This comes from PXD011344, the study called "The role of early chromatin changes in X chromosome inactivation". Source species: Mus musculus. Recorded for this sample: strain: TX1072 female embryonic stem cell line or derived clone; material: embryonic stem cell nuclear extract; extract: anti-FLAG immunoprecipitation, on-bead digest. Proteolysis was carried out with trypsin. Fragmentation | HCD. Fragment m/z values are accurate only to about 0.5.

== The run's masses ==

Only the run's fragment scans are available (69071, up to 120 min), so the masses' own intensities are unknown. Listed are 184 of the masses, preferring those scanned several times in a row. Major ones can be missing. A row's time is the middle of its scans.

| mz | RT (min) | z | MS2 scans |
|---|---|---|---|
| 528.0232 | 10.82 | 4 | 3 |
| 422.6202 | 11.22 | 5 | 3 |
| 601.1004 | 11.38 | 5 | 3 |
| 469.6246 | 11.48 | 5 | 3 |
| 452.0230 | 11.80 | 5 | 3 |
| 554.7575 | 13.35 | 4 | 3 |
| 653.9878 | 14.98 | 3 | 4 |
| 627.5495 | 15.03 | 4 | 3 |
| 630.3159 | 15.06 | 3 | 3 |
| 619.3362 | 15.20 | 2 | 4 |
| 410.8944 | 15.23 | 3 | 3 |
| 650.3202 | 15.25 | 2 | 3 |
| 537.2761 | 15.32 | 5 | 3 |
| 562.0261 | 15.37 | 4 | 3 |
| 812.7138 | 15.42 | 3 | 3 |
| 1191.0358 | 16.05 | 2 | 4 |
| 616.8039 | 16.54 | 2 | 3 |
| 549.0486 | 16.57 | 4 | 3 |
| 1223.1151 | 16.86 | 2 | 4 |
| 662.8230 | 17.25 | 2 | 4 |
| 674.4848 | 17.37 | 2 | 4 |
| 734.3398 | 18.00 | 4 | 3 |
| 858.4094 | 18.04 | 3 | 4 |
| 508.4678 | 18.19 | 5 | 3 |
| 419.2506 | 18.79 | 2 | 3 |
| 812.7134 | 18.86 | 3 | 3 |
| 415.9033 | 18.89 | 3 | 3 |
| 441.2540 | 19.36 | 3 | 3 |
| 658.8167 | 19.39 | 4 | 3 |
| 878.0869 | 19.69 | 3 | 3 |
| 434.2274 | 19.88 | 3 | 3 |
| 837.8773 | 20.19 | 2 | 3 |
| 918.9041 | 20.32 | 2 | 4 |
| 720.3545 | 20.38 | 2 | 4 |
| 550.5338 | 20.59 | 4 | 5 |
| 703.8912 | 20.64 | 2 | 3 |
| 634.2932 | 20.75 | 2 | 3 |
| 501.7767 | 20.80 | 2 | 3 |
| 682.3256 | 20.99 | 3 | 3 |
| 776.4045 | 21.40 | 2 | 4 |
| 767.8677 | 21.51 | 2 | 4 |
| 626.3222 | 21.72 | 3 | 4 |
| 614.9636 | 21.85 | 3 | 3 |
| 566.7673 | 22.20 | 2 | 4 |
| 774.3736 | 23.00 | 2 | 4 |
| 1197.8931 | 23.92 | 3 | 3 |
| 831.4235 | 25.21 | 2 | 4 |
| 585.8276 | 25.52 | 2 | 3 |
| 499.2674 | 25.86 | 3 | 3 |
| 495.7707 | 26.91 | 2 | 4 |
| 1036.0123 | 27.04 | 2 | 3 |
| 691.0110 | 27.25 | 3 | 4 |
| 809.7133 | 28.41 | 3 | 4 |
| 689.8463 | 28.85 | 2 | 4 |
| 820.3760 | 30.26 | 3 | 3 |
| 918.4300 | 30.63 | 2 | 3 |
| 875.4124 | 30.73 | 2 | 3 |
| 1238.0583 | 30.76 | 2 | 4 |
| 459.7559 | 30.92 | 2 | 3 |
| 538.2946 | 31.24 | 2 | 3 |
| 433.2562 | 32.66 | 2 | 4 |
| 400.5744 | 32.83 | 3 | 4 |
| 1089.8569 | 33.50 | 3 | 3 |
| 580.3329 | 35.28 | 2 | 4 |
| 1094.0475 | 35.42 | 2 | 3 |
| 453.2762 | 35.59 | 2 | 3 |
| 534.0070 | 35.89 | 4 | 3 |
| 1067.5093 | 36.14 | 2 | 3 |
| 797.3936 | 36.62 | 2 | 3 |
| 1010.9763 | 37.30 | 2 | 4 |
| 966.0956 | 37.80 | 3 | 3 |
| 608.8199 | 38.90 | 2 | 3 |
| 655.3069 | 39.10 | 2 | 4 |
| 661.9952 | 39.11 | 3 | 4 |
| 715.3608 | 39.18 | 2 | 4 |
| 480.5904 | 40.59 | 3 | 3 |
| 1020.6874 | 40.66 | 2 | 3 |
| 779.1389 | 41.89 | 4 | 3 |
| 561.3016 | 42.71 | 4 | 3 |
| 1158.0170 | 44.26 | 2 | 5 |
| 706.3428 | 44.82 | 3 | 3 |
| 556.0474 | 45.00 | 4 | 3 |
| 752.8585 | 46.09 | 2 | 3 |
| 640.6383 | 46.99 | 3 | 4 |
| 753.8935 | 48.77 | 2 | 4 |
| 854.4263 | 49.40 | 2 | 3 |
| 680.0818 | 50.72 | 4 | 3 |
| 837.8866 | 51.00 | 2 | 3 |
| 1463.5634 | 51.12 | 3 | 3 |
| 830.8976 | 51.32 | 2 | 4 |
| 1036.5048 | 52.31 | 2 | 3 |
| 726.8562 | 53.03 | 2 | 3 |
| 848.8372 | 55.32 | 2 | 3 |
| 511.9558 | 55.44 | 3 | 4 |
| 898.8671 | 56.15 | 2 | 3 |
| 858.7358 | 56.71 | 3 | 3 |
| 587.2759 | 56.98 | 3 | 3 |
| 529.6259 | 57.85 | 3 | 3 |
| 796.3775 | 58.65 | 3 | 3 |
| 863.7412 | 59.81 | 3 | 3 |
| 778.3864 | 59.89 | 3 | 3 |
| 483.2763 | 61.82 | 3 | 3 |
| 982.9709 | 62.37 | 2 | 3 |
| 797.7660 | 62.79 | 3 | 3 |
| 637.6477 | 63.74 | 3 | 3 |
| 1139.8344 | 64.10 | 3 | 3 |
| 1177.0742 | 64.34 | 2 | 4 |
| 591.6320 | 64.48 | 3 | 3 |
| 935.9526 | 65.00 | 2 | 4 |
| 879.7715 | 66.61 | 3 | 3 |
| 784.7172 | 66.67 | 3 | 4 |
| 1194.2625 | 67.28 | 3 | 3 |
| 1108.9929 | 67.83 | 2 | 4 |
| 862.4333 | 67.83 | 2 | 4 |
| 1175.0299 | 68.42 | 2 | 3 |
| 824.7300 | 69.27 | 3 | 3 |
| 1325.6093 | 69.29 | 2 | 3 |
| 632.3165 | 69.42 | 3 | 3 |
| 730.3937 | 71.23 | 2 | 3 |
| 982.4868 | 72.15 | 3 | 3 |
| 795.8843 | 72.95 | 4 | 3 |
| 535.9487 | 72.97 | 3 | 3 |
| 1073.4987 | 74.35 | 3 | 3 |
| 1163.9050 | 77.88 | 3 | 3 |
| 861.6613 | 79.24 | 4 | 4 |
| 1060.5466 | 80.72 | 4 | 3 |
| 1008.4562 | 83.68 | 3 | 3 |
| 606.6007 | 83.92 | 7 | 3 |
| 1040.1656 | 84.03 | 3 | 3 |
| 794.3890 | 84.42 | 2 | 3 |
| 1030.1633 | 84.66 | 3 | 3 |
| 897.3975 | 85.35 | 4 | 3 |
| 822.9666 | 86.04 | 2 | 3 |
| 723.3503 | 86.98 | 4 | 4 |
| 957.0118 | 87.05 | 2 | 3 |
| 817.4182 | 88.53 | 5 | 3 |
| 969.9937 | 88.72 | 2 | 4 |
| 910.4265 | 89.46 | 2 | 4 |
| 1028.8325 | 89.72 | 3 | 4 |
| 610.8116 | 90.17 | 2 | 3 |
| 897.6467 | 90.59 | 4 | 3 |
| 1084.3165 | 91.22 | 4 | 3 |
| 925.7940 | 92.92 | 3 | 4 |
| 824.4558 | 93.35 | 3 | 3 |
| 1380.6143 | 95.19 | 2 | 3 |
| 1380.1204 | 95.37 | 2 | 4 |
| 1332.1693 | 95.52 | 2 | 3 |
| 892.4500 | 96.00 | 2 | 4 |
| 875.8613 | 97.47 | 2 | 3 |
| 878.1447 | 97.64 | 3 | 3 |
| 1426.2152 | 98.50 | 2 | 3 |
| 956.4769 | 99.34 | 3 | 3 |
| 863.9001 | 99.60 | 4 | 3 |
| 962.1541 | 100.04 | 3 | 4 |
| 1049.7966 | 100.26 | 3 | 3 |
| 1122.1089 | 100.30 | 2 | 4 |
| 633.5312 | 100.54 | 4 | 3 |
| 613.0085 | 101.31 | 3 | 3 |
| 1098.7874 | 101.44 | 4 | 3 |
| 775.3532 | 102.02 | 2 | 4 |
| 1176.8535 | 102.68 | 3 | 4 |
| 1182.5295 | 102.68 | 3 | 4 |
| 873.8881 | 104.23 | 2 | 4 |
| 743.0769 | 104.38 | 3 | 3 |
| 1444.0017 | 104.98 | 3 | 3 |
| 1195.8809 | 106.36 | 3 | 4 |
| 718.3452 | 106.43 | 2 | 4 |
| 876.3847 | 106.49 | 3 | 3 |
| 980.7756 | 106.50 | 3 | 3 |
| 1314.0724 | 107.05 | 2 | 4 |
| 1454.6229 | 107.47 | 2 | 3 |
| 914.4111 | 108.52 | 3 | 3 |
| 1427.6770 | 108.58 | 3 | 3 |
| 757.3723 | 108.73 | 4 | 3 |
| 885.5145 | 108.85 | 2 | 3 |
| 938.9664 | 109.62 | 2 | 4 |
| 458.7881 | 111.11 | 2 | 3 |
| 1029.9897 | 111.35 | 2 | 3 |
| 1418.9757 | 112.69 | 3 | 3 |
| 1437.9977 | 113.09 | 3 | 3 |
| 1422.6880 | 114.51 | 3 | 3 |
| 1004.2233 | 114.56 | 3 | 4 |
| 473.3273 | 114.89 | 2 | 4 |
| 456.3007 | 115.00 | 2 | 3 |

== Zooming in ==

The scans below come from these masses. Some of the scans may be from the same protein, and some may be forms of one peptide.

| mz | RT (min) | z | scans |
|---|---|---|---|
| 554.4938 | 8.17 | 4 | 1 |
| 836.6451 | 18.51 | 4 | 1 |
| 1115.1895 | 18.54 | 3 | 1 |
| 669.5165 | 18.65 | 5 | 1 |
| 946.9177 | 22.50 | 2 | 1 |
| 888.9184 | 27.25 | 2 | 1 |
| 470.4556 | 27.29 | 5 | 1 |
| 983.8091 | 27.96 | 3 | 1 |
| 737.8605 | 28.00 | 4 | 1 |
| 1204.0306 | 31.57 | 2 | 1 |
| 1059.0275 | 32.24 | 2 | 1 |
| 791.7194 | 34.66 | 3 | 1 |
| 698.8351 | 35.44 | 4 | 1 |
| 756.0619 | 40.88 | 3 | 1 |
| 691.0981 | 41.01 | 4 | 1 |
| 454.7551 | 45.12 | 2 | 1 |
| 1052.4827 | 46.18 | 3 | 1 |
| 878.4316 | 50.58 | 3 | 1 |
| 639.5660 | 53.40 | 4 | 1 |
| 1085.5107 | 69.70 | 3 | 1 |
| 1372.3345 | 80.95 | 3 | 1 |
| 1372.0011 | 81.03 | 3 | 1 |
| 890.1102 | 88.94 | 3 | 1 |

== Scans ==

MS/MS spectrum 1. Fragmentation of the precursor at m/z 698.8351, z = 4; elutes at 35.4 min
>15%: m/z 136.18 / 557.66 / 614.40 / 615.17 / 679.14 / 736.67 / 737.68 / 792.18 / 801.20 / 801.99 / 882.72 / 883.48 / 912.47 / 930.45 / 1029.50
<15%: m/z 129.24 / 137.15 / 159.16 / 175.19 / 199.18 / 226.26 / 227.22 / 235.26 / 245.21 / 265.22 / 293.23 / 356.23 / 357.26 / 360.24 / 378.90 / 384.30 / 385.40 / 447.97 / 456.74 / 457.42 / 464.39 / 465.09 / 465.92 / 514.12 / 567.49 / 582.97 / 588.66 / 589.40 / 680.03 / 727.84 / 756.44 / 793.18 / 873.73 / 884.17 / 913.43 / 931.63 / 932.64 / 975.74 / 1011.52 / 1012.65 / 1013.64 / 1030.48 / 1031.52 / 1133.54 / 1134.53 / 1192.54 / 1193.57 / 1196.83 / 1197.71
Candidates:
- ASNKPEESSVYEDENSVASMPRPLR 99%
Fragment annotation:
mz,ion
136.18,immonium Y
159.16,b2
175.19,y1
245.21,a3
378.90,b7++
464.39,y8++
514.12,y9++
557.66,y10++
614.40,y11++
679.14,y12++
727.84,y13-NH3++ or y13-H2O++
736.67,y13++
756.44,b7
801.20,y14++
873.73,b24+++ or y15-H2O++
882.72,y15++
884.17,b16++
912.47,b9-H2O
930.45,b9
931.63,b9 M+1
975.74,y17++
1011.52,b10-H2O
1029.50,b10
1030.48,b10 M+1
1192.54,b11
1193.57,b11 M+1

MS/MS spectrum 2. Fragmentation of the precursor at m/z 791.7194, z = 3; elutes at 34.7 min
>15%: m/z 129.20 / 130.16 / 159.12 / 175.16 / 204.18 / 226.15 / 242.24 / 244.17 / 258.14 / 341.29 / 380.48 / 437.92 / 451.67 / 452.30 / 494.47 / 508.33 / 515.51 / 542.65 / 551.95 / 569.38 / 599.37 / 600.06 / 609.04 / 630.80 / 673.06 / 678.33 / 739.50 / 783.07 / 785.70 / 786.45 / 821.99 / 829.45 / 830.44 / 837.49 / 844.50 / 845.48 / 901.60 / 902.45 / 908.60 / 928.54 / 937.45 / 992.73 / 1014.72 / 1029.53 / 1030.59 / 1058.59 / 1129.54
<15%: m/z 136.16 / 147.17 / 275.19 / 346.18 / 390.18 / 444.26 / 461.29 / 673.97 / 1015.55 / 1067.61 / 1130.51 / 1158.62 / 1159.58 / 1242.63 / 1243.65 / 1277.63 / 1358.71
Candidates:
- SRAFSESHISLEPQNTQAWGK 90%
Fragment annotation:
mz,ion
129.20,y1-H2O
147.17,y1
159.12,immonium W
204.18,y2
226.15,b2-H2O
244.17,b2
275.19,b5++
390.18,y3
444.26,b4-H2O or y4-NH3
451.67,b8++
461.29,y4
508.33,b9++
515.51,y9++
551.95,b10++
599.37,b11-H2O++
673.06,b12++
678.33,b6
992.73,b18++
1029.53,y9
1030.59,y9 M+1
1158.62,y10
1159.58,y10 M+1
1358.71,y12

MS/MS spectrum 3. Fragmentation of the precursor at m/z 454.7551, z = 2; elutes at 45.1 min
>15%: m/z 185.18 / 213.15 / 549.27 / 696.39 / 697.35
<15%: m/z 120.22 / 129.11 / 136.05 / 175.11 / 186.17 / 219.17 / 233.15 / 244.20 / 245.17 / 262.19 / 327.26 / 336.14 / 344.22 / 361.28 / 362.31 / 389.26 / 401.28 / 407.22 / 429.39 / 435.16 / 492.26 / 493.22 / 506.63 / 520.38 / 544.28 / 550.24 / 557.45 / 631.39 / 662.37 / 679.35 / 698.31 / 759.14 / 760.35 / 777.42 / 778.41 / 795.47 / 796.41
Candidates:
- LVFGMVSR 99%
Fragment annotation:
mz,ion
120.22,immonium F
175.11,y1
185.18,a2
213.15,b2
244.20,y2-H2O
262.19,y2
344.22,y3-NH3
361.28,y3
362.31,y3 M+1
492.26,y4
493.22,y4 M+1
549.27,y5
550.24,y5 M+1
679.35,y6-NH3
696.39,y6
697.35,y6 M+1
777.42,y7-H2O
795.47,y7
796.41,y7 M+1

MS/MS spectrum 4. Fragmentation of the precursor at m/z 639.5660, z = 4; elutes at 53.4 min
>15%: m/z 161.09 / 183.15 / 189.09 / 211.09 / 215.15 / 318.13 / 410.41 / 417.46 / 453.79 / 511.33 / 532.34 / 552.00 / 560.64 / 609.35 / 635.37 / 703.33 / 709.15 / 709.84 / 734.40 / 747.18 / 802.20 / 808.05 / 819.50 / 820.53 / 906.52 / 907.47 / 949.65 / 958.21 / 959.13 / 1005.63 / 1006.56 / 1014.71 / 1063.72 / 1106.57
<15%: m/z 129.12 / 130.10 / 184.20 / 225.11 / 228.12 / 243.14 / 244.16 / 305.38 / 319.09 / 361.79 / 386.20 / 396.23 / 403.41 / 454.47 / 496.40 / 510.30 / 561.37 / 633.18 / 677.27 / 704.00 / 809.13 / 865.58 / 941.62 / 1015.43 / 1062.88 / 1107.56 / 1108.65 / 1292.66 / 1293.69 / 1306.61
Candidates:
- GMELPIGQDGHQWTVSPLHNNPK 99%
Fragment annotation:
mz,ion
129.12,y1-H2O
161.09,a2
189.09,b2
244.16,y2
305.38,y5++
318.13,b3
361.79,y6++
410.41,y7++
453.79,y8++
510.30,b5-H2O
609.35,y5
635.37,p-H2O++++
709.15,y19+++
808.05,y14++
819.50,y7
820.53,y7 M+1
865.58,y15++
906.52,y8
907.47,y8 M+1
941.62,b9
958.21,y17++
1005.63,y9
1006.56,y9 M+1
1014.71,y18++
1062.88,y19++
1106.57,y10
1107.56,y10 M+1
1292.66,y11

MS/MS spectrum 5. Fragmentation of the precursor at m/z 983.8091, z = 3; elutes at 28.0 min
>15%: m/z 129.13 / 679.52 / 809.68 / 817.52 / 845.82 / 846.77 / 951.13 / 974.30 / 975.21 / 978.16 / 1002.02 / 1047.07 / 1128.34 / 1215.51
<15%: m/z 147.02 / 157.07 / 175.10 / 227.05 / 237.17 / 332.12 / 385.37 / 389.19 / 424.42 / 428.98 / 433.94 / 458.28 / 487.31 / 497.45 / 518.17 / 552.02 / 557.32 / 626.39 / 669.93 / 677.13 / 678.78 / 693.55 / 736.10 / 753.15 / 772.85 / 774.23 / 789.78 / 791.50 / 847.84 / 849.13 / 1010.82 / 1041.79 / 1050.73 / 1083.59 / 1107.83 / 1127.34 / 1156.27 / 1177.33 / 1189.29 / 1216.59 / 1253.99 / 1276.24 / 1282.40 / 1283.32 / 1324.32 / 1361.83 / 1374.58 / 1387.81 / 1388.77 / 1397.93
Candidates:
- RASNKPEESSVYEDENSVASMPRPLR via the M+1 peak 80%
Fragment annotation:
mz,ion
129.13,a1
157.07,y1-H2O
175.10,y1
557.32,b5
626.39,a6
678.78,y12++
975.21,y17++
1047.07,b19++
1083.59,y19++
1156.27,b21++
1282.40,b23++

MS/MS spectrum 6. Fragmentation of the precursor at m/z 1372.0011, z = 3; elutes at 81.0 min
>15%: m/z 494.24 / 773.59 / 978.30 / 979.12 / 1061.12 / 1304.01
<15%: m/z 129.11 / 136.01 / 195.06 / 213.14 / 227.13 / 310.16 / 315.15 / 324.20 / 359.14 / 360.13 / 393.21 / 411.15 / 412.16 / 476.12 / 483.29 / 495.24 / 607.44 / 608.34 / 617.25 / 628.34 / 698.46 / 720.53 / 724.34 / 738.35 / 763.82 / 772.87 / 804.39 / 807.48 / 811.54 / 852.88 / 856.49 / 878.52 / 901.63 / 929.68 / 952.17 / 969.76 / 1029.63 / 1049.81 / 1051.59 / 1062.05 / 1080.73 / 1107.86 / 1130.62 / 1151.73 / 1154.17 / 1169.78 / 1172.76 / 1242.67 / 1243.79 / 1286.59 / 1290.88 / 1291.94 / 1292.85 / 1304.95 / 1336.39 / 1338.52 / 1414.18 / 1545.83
Candidates:
- SKGPLSQLCDTNEAVEETQEPPESPPLSASNASLLPSYK 90%
Fragment annotation:
mz,ion
129.11,y1-H2O
136.01,immonium Y
310.16,y2
483.29,b5
494.24,y4
495.24,y4 M+1
607.44,y5
608.34,y5 M+1
698.46,b7
720.53,y6
772.87,y15++ or b15++
807.48,y7
811.54,b8
878.52,y8
901.63,b17++
929.68,y18++
952.17,b18++
978.30,y19++
1029.63,b10
1080.73,b20++
1130.62,b11

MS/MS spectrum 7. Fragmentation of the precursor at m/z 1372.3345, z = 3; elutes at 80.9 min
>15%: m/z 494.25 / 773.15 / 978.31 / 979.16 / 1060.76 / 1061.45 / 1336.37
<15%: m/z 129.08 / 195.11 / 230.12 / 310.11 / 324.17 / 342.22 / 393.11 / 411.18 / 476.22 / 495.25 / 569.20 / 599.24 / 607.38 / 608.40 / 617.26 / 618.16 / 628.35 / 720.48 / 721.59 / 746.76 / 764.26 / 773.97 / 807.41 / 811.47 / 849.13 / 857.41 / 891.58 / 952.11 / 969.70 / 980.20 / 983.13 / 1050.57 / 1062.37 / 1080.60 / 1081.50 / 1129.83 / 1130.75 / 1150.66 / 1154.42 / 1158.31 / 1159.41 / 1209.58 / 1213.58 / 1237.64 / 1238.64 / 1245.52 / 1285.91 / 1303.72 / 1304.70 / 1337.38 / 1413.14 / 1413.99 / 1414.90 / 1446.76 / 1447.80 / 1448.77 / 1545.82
Candidates:
- SKGPLSQLCDTNEAVEETQEPPESPPLSASNASLLPSYK via the M+1 peak 80%
Fragment annotation:
mz,ion
129.08,y1-H2O
310.11,y2
476.22,y4-H2O
494.25,y4
495.25,y4 M+1
607.38,y5
608.40,y5 M+1
720.48,y6
773.15,y15++
807.41,y7
811.47,b8
952.11,b18++
978.31,y19++
1061.45,y10-H2O
1062.37,y10-H2O M+1
1080.60,b20++
1130.75,b11
1150.66,y11
1237.64,y12

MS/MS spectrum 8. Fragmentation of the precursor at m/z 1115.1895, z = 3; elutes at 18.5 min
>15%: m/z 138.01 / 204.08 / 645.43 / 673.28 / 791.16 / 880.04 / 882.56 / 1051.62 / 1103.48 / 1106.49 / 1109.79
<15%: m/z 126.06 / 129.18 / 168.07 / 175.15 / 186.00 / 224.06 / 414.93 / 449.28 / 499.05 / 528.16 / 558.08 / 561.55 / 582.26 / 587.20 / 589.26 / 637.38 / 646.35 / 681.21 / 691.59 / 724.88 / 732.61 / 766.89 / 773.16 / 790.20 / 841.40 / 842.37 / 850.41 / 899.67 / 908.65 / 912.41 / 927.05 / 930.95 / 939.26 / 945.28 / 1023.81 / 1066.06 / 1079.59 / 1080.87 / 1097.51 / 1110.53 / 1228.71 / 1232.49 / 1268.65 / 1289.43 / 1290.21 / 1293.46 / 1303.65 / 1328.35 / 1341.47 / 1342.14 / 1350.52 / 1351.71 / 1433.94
Candidates:
- KQGEDNSHTQDTEDLEKDTREELPVNTSK 90%
Fragment annotation:
mz,ion
168.07,y3++
449.28,y4
558.08,b5
637.38,y11++
645.43,y6
724.88,b19+++
880.04,y15++
1097.51,a10
1110.53,y19++
1293.46,y22++ or b22++
1341.47,b12
1350.52,b23++

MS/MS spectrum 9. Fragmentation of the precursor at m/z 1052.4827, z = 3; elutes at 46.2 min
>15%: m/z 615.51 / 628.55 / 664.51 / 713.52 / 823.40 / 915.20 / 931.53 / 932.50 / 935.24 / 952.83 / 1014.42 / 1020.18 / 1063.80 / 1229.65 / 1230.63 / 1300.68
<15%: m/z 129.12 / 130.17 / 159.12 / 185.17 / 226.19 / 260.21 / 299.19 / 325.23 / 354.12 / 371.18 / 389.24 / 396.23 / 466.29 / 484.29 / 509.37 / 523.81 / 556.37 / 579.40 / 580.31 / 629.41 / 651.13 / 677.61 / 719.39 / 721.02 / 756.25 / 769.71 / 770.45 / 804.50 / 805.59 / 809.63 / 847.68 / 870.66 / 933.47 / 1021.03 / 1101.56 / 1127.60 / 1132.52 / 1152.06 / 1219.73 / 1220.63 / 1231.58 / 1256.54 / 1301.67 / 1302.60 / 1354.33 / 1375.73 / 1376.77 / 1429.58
Candidates:
- WS(+79.97)PEHNAQPQVALSTEAPSNPDDSKELK 95%
Fragment annotation:
mz,ion
129.12,y1-H2O
226.19,b3++
260.21,y2
354.12,b2
371.18,y3-H2O
389.24,y3
466.29,y8++
579.40,b10-H3PO4++
615.51,y11++
628.55,b10++ or y18-H2O+++
651.13,y12++
664.51,b12-H3PO4++
713.52,b12++
719.39,y6
721.02,b13-H3PO4++
809.63,y15++
915.20,b17-H3PO4++
931.53,y8
932.50,b8-H3PO4
933.47,b8-H3PO4 M+1
935.24,y26+++
1020.18,p-H3PO4+++
1063.80,y20++
1132.52,y10
1229.65,y11
1230.63,y11 M+1
1256.54,b11-H3PO4
1300.68,y12
1301.67,y12 M+1
1429.58,y13

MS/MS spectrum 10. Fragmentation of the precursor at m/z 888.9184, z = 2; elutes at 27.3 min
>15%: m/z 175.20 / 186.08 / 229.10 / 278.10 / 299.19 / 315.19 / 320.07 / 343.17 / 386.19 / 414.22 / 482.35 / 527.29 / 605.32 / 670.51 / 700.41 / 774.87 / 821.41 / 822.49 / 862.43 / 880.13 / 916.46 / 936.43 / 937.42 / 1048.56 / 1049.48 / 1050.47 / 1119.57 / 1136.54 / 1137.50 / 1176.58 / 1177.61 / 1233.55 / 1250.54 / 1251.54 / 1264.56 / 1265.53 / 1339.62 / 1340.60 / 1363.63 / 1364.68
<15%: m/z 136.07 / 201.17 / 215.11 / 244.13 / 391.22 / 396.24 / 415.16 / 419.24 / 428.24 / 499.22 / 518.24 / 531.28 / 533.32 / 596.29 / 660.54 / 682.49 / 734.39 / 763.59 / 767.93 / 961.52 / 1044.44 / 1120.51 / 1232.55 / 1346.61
Candidates:
- VENALNSIDSESNQEK 99%
Fragment annotation:
mz,ion
201.17,a2
229.10,b2
315.19,a3
343.17,b3
386.19,a4 or y3-H2O
396.24,b4-H2O
414.22,b4
415.16,b4 M+1
499.22,a5
518.24,y4
527.29,b5
605.32,y5
682.49,y12++
700.41,a7
734.39,y6
774.87,y14++
821.41,y7
880.13,p-H2O++
936.43,y8
937.42,y8 M+1
1049.48,y9
1050.47,y9 M+1
1136.54,y10
1137.50,y10 M+1
1232.55,y11-H2O
1233.55,y11-NH3
1250.54,y11
1251.54,y11 M+1
1346.61,y12-NH3
1363.63,y12
1364.68,y12 M+1

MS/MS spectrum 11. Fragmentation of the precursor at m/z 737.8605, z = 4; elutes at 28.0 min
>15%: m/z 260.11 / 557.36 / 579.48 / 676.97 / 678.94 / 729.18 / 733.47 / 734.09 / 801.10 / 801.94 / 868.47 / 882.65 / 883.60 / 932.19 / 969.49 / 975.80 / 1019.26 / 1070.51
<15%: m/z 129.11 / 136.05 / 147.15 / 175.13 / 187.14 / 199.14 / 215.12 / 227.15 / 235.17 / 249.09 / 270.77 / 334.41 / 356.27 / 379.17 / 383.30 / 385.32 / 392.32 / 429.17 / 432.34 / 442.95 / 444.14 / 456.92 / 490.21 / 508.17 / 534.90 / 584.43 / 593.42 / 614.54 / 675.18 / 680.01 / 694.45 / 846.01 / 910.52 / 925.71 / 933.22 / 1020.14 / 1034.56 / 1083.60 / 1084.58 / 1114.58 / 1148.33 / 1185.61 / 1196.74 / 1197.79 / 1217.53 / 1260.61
Relative to scan 1, the neutral mass is about 156.10 Da heavier. Shared peaks include scan 1's y1, y11++, y12++, y14++, y15++ and y17++. Moved by the same mass, divided by the ion's charge: that scan's b7++ to 456.92 (b8++ here), b10 to 1185.61 (b11 here).
Candidates:
- RASNKPEESSVYEDENSVASMPRPLR 99%
Fragment annotation:
mz,ion
129.11,a1
136.05,immonium Y
175.13,y1
215.12,b4++
392.32,b7++
429.17,b4
456.92,b8++
557.36,b5
593.42,b11++
614.54,y11++
678.94,y12++
733.47,p-H2O++++
801.10,y14++
882.65,y15++
910.52,y8-NH3
932.19,y16++
975.80,y17++
1019.26,y18++
1083.60,y19++
1148.33,y20++
1185.61,b11
1196.74,y21++
1260.61,y22++

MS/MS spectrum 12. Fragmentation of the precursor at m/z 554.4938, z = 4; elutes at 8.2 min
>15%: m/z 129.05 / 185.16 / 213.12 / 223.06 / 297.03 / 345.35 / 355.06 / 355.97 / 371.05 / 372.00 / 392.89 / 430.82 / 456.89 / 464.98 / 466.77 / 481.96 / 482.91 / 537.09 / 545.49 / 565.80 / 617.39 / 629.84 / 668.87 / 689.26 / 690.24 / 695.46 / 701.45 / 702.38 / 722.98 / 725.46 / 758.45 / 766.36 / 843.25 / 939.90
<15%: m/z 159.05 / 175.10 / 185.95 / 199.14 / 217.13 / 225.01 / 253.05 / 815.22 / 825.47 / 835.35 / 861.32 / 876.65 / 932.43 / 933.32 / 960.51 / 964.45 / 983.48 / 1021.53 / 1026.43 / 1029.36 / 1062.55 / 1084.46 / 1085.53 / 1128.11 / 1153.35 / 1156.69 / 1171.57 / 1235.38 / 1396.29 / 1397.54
Candidates:
- IVDHTEASEEGDNEPKECGR 99%
Fragment annotation:
mz,ion
175.10,y1
185.16,a2
213.12,b2
297.03,y5++
345.35,y6++
464.98,b4
466.77,y8++
617.39,y11++
629.84,y17+++
689.26,y6
701.45,y19+++
725.46,y13++
766.36,b7
825.47,y15++
835.35,b8-H2O
876.65,b16++
932.43,y8
933.32,y8 M+1
964.45,b9-H2O
983.48,b18-H2O++
1397.54,b13

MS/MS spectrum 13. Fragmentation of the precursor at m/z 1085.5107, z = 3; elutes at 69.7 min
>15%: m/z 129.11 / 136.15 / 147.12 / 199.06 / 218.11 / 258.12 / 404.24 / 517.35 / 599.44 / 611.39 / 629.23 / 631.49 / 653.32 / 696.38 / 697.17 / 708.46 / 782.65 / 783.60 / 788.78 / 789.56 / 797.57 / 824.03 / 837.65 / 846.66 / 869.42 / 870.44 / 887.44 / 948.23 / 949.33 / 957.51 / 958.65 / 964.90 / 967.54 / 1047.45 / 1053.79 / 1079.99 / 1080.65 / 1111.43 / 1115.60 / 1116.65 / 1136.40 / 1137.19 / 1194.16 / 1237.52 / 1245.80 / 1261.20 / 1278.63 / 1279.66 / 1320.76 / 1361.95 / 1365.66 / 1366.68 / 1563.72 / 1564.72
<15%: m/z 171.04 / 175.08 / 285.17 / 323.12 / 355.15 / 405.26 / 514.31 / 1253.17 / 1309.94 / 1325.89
Candidates:
- QEFQHFS(+79.97)PPKGASGIPTSYSAYYNISVAK 35%
- QEFQHFSPPKGAS(+79.97)GIPTSYSAYYNISVAK 20%
The doubt is over which residue is modified.
Fragment annotation (best match):
mz,ion
129.11,y1-H2O
136.15,immonium Y
147.12,y1
218.11,y2
258.12,b2
404.24,y4
517.35,y5
631.49,y6
653.32,b5-NH3
782.65,y14++
797.57,b15-H3PO4++
837.65,b15-H2O++
846.66,b15++
957.51,y8
1115.60,y10
1136.40,y22++
1278.63,y11
1320.76,b24-H3PO4++
1361.95,y25++
1365.66,y12
1563.72,y14 or y28++

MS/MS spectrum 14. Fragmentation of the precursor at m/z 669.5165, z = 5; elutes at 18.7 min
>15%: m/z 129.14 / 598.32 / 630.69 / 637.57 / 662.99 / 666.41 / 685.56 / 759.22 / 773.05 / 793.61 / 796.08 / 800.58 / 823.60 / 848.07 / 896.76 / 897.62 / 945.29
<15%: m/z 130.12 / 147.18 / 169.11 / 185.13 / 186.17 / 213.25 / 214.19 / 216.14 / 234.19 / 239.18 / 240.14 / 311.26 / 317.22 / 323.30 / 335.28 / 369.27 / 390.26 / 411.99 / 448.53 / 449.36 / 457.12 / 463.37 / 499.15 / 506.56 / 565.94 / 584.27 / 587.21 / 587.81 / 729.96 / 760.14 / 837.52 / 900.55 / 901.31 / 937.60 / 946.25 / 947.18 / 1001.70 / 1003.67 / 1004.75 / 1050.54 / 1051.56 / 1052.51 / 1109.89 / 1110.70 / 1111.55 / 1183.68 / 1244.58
Candidates:
- KQGEDNSHTQDTEDLEKDTREELPVNTSK 99%
Fragment annotation:
mz,ion
129.14,b2++ or y1-H2O
147.18,y1
234.19,y2
239.18,b2-H2O
240.14,b2-NH3
317.22,y3-H2O
323.30,y6++
335.28,y3
587.21,y15+++ or y10++
637.57,y11++
759.22,b7 or y13++
793.61,b14++
823.60,y14++
937.60,y16++

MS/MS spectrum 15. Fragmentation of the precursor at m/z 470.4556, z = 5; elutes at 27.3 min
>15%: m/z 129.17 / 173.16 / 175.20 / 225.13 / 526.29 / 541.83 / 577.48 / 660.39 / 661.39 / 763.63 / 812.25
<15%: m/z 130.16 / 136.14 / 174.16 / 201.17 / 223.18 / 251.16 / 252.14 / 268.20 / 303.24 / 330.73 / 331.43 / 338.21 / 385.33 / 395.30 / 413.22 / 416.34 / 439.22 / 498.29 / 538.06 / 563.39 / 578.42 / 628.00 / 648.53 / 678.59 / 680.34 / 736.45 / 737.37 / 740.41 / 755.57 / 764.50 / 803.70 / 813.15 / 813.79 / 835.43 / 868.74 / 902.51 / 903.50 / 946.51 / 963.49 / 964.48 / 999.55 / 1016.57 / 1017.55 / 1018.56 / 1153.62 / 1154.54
Candidates:
- SLSTSHLPGLTTHNNKPFIQR 99%
Fragment annotation:
mz,ion
173.16,a2
175.20,y1
201.17,b2
303.24,y2
330.73,y5++
416.34,y3
541.83,y14+++
563.39,y4
577.48,y9++
628.00,y10++
660.39,y5
661.39,y5 M+1
678.59,y11++
763.63,y13++
812.25,y14++
868.74,y15++
902.51,y7
903.50,y7 M+1
1016.57,y8
1017.55,y8 M+1
1153.62,y9

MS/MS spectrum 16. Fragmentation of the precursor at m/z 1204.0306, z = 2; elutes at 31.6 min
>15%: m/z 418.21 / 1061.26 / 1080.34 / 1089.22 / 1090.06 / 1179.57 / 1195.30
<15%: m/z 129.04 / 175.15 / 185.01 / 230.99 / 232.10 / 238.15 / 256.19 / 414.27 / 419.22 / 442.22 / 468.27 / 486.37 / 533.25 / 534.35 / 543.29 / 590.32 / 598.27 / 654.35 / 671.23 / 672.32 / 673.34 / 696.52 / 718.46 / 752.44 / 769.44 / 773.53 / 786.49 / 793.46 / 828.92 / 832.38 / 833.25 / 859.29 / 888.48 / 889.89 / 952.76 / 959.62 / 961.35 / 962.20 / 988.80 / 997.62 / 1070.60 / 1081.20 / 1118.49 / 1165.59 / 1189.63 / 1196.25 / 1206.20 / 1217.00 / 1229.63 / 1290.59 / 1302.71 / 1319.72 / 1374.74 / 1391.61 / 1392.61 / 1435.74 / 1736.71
Candidates:
- TEPSAWTQDTGDTNANGKDWGR 99%
Fragment annotation:
mz,ion
175.15,y1
230.99,b2
232.10,y2
418.21,y3
419.22,y3 M+1
468.27,b5-H2O
533.25,y4
654.35,b6-H2O
672.32,b6
673.34,b6 M+1
696.52,y13++
718.46,y6
832.38,y7
961.35,y17++
1089.22,y20++
1118.49,y10
1195.30,p-H2O++
1290.59,y12
1374.74,y13-NH3
1391.61,y13
1392.61,y13 M+1

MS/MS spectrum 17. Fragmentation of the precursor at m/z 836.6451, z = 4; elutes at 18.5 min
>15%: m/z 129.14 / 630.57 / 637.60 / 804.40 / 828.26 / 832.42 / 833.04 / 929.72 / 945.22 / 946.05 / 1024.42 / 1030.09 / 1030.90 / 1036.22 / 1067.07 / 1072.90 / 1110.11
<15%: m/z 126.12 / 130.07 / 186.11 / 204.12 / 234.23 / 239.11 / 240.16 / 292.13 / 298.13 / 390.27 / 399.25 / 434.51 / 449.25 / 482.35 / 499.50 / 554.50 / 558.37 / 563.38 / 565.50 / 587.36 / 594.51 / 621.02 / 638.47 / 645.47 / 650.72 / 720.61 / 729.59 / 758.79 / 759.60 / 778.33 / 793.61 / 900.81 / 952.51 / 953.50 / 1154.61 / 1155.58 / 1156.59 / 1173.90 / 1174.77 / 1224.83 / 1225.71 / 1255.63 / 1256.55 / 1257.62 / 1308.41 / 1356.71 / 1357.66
Same neutral mass as scan 8, at another charge and at about the same time. Shared peaks include scan 8's b5, y4, y6, y11++ and y19++.
Candidates:
- KQGEDNSHTQDTEDLEKDTREELPVNTSK 99%
Fragment annotation:
mz,ion
129.14,y1-H2O or b2++
234.23,y2
239.11,b2-H2O
240.16,b2-NH3
449.25,y4
499.50,b9++
558.37,b5
563.38,b10++
621.02,b11++
637.60,y11++
645.47,y6
793.61,b14++
832.42,p-H2O++++
900.81,b23+++
929.72,y24+++
1030.09,y27+++
1036.22,b18++
1072.90,y28+++
1110.11,y19++
1154.61,y10-H2O
1155.58,y10-H2O M+1
1224.83,y21++
1255.63,y11-H2O
1256.55,y11-NH3
1257.62,y11-NH3 M+1

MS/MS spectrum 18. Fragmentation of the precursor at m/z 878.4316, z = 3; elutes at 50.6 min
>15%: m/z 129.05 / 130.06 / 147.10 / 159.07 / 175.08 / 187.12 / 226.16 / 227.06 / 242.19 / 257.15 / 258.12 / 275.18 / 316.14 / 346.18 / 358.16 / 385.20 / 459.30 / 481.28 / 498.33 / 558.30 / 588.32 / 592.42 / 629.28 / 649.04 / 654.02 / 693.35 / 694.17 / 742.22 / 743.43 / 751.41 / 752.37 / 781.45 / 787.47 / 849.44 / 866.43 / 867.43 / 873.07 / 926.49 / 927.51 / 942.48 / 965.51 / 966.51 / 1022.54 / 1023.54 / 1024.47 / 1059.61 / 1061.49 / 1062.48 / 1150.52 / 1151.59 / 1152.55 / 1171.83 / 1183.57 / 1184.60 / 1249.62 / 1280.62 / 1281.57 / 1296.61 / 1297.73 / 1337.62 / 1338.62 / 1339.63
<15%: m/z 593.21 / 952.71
Candidates:
- LKQQPEMAEAGLGEEGVDYELAQK 99%
Fragment annotation:
mz,ion
129.05,y1-H2O
147.10,y1
242.19,b2
257.15,y2-H2O
275.18,y2
346.18,y3
459.30,y4
481.28,b4-NH3
498.33,b4
588.32,y5
592.42,b11++
649.04,b12++
742.22,b14++
751.41,y6
752.37,y6 M+1
849.44,y7-NH3
866.43,y7
867.43,y7 M+1
926.49,b8
965.51,y8
1022.54,y9
1059.61,y20-H2O++
1151.59,y10
1152.55,y10 M+1
1183.57,b11
1184.60,b11 M+1
1280.62,y11
1281.57,y11 M+1
1296.61,b12
1337.62,y12
1338.62,y12 M+1

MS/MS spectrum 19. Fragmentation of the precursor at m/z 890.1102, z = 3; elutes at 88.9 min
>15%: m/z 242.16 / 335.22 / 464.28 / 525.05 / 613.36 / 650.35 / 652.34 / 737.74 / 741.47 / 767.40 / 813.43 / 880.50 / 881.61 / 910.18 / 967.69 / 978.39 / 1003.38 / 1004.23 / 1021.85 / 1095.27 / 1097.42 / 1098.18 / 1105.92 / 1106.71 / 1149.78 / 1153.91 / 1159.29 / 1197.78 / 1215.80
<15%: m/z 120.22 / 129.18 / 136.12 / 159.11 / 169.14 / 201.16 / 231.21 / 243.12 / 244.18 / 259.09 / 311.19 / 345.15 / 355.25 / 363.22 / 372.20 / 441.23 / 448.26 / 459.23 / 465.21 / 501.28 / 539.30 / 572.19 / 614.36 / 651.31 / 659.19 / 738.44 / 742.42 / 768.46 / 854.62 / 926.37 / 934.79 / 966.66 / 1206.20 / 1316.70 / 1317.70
Candidates:
- AGFSLSTPFRPCIENPALDLSNYR 90%
Fragment annotation:
mz,ion
120.22,immonium F
129.18,b2
136.12,immonium Y
335.22,a4
345.15,b4-H2O
363.22,b4
448.26,a5
459.23,b5-NH3
525.05,y9++
539.30,y4
652.34,y5
767.40,y6
768.46,y6 M+1
880.50,y7
1003.38,y17++
1097.42,y19++
1153.91,y20++

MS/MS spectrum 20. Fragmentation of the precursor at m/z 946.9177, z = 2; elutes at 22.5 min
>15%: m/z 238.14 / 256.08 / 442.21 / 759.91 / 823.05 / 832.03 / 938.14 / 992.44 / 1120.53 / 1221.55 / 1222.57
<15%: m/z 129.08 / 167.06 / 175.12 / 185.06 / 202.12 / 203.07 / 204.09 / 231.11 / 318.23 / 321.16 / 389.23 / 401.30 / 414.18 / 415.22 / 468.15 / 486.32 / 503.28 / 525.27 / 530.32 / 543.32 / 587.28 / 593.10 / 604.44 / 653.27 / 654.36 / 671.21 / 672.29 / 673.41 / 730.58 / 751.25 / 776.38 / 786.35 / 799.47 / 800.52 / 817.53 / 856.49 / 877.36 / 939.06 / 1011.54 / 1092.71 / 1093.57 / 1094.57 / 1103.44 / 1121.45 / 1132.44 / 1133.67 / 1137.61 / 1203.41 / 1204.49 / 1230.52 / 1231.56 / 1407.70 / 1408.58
Against scan 16, this peptide measures about 514.23 Da lighter. Shared peaks include that scan's b2 and b6. Shifted by that mass, divided by the ion's charge: that scan's y7 to 318.23 (y3 here), y10 to 604.44 (y6 here), y12 to 776.38 (y8 here), y13 to 877.36 (y9 here), y20++ to 832.03 (y16++ here).
Candidates:
- TEPSAWTQDTGDTNANGK 99%
Fragment annotation:
mz,ion
129.08,y1-H2O
203.07,a2
231.11,b2
318.23,y3
389.23,y4
415.22,b4
468.15,b5-H2O
486.32,b5
503.28,y5
587.28,y6-NH3
604.44,y6
654.36,b6-H2O
672.29,b6
776.38,y8
823.05,y16-H2O++
832.03,y16++
877.36,y9
938.14,p-H2O++
992.44,y10
1103.44,y11-NH3
1120.53,y11
1121.45,y11 M+1
1203.41,y12-H2O
1204.49,y12-NH3
1221.55,y12
1222.57,y12 M+1
1407.70,y13
1408.58,y13 M+1

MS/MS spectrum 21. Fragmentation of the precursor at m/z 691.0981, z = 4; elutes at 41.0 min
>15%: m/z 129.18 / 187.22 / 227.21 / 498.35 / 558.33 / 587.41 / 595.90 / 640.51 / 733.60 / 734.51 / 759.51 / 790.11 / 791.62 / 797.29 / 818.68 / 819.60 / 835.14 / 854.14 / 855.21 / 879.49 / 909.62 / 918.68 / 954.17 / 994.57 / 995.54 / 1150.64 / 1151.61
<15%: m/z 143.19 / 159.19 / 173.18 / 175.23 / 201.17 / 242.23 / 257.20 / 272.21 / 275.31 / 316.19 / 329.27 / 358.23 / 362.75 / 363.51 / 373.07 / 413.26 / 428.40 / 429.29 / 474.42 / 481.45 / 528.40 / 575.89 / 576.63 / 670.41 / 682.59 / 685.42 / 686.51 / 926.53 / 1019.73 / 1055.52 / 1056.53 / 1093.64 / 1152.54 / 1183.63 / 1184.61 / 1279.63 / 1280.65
Against scan 18, the neutral mass is about 128.09 Da heavier. Recurring here: scan 18's b2, b4, b8 and b11. Moved by the same mass: scan 18's y1 to 275.31 (y2 here), y3 to 474.42 (y4 here), y4 to 587.41 (y5 here), y6 to 879.49 (y7 here), y7 to 994.57 (y8 here).
Candidates:
- LKQQPEMAEAGLGEEGVDYELAQKK 99%
Fragment annotation:
mz,ion
129.18,y1-H2O
242.23,b2
257.20,y2-H2O
275.31,y2
362.75,b6++
428.40,b7++
474.42,y4
498.35,b4
528.40,b9++
575.89,y10++
587.41,y5
640.51,y11++ or b12-NH3++
733.60,y13++
790.11,y14++
818.68,y15++
835.14,b16++
854.14,y16++
879.49,y7
909.62,y17-H2O++ or b8-NH3
918.68,y17++
926.53,b8
954.17,y18++
994.57,y8
995.54,y8 M+1
1019.73,y19++
1055.52,b9
1056.53,b9 M+1
1093.64,y9
1150.64,y10
1151.61,y10 M+1
1183.63,b11
1184.61,b11 M+1
1279.63,y11
1280.65,y11 M+1

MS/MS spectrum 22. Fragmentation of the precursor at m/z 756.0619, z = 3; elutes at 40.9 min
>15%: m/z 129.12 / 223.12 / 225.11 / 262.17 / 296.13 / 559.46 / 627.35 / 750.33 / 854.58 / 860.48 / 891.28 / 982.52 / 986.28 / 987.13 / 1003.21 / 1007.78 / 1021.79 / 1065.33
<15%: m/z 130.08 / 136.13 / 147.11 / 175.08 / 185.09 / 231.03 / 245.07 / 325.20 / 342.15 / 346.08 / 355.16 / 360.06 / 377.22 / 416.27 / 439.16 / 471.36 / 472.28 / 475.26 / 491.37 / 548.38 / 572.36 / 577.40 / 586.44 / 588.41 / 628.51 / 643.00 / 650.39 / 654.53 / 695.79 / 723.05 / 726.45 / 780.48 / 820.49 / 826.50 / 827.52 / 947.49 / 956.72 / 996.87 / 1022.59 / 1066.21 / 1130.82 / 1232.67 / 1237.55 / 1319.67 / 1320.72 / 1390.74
Candidates:
- HSAPEQLLASHLQQVHLDSR 99%
Fragment annotation:
mz,ion
175.08,y1
225.11,b2
262.17,y2
296.13,b3
377.22,y3
548.38,y9++
577.40,b11-H2O++
586.44,b11++
627.35,y5
628.51,y5 M+1
643.00,b12++
650.39,b6
695.79,y12++
726.45,y6
750.33,p-H2O+++
820.49,b15++
854.58,y7
947.49,b9
982.52,y8
986.28,y17++
1003.21,b18++
1021.79,y18++
1065.33,y19++
1232.67,y10
1319.67,y11
1320.72,y11 M+1
1390.74,y12

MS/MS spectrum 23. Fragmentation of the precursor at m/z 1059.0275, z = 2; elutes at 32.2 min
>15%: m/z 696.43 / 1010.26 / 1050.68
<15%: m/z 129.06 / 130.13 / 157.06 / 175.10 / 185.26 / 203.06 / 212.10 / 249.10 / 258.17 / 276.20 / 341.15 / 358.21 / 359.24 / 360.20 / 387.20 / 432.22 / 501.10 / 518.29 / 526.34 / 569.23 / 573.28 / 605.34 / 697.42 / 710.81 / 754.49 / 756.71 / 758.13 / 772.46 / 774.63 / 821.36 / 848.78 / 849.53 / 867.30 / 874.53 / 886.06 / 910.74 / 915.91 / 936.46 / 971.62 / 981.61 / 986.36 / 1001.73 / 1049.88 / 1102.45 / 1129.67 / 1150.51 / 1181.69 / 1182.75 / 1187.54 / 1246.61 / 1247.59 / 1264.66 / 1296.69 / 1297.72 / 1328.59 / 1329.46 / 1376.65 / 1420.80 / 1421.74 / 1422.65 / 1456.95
Relative to scan 10, this peptide measures about 340.22 Da heavier. The peaks in common include scan 10's y4, y5, y7 and y8. Shifted by that mass: scan 10's b4 to 754.49 (b7 here).
Candidates:
- LARVENALNSIDSESNQEK 99%
Fragment annotation:
mz,ion
129.06,y1-H2O
276.20,y2
341.15,b3
518.29,y4
605.34,y5
754.49,b7
821.36,y7
849.53,b8-H2O
936.46,y8
981.61,b9
1049.88,p-H2O++
1181.69,b11
1182.75,b11 M+1
1296.69,b12
1297.72,b12 M+1

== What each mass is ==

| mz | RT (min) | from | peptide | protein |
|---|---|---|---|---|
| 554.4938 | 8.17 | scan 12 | IVDHTEASEEGDNEPKECGR | Shroom4 |
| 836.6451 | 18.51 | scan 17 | KQGEDNSHTQDTEDLEKDTREELPVNTSK | Mtdh |
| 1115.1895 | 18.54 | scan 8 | KQGEDNSHTQDTEDLEKDTREELPVNTSK | Mtdh |
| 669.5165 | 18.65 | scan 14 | KQGEDNSHTQDTEDLEKDTREELPVNTSK | Mtdh |
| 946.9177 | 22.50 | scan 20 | TEPSAWTQDTGDTNANGK | Mtdh |
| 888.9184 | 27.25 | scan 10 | VENALNSIDSESNQEK | Shroom4 |
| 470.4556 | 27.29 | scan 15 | SLSTSHLPGLTTHNNKPFIQR | Shroom4 |
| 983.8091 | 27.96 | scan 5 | RASNKPEESSVYEDENSVASMPRPLR via the M+1 peak (uncertain) | Shroom4, if the peptide is right |
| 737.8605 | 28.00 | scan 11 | RASNKPEESSVYEDENSVASMPRPLR | Shroom4 |
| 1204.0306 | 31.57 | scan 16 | TEPSAWTQDTGDTNANGKDWGR | Mtdh |
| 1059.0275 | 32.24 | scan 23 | LARVENALNSIDSESNQEK | Shroom4 |
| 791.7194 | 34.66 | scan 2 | SRAFSESHISLEPQNTQAWGK | Shroom4 |
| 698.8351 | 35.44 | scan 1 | ASNKPEESSVYEDENSVASMPRPLR | Shroom4 |
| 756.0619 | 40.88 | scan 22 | HSAPEQLLASHLQQVHLDSR | Shroom4 |
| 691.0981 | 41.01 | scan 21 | LKQQPEMAEAGLGEEGVDYELAQKK | Shroom4 |
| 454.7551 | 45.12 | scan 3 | LVFGMVSR | Shroom4 |
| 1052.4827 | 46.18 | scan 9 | WS(+79.97)PEHNAQPQVALSTEAPSNPDDSKELK | Shroom4 |
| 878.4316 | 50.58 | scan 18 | LKQQPEMAEAGLGEEGVDYELAQK | Shroom4 |
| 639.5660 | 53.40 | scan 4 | GMELPIGQDGHQWTVSPLHNNPK | Shroom4 |
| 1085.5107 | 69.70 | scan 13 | QEFQHFS(+79.97)PPKGASGIPTSYSAYYNISVAK (only a guess) | Shroom4, if the peptide is right |
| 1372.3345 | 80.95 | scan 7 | SKGPLSQLCDTNEAVEETQEPPESPPLSASNASLLPSYK via the M+1 peak (uncertain) | Shroom4, if the peptide is right |
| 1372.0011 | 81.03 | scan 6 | SKGPLSQLCDTNEAVEETQEPPESPPLSASNASLLPSYK | Shroom4 |
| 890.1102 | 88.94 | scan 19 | AGFSLSTPFRPCIENPALDLSNYR | Shroom4 |

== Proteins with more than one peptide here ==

- Scans 1, 2, 3, 4, 6, 9, 10, 11, 12, 15, 18, 19, 21, 22 and 23: 15 peptides of Protein Shroom4 (Shroom4, Q1W617). These scans cover residues 411-430, 434-456, 539-558, 599-637, 721-748, 776-796, 984-1007, 1020-1066, 1272-1296, 1368-1386 and 1416-1423 of its 1475 residues. Scans 5, 7 and 13 may belong here too.
- Scans 8, 14, 16, 17 and 20: 3 peptides of Protein LYRIC (Mtdh, Q80WJ7). These scans cover residues 314-335 and 448-476 of its 579 residues.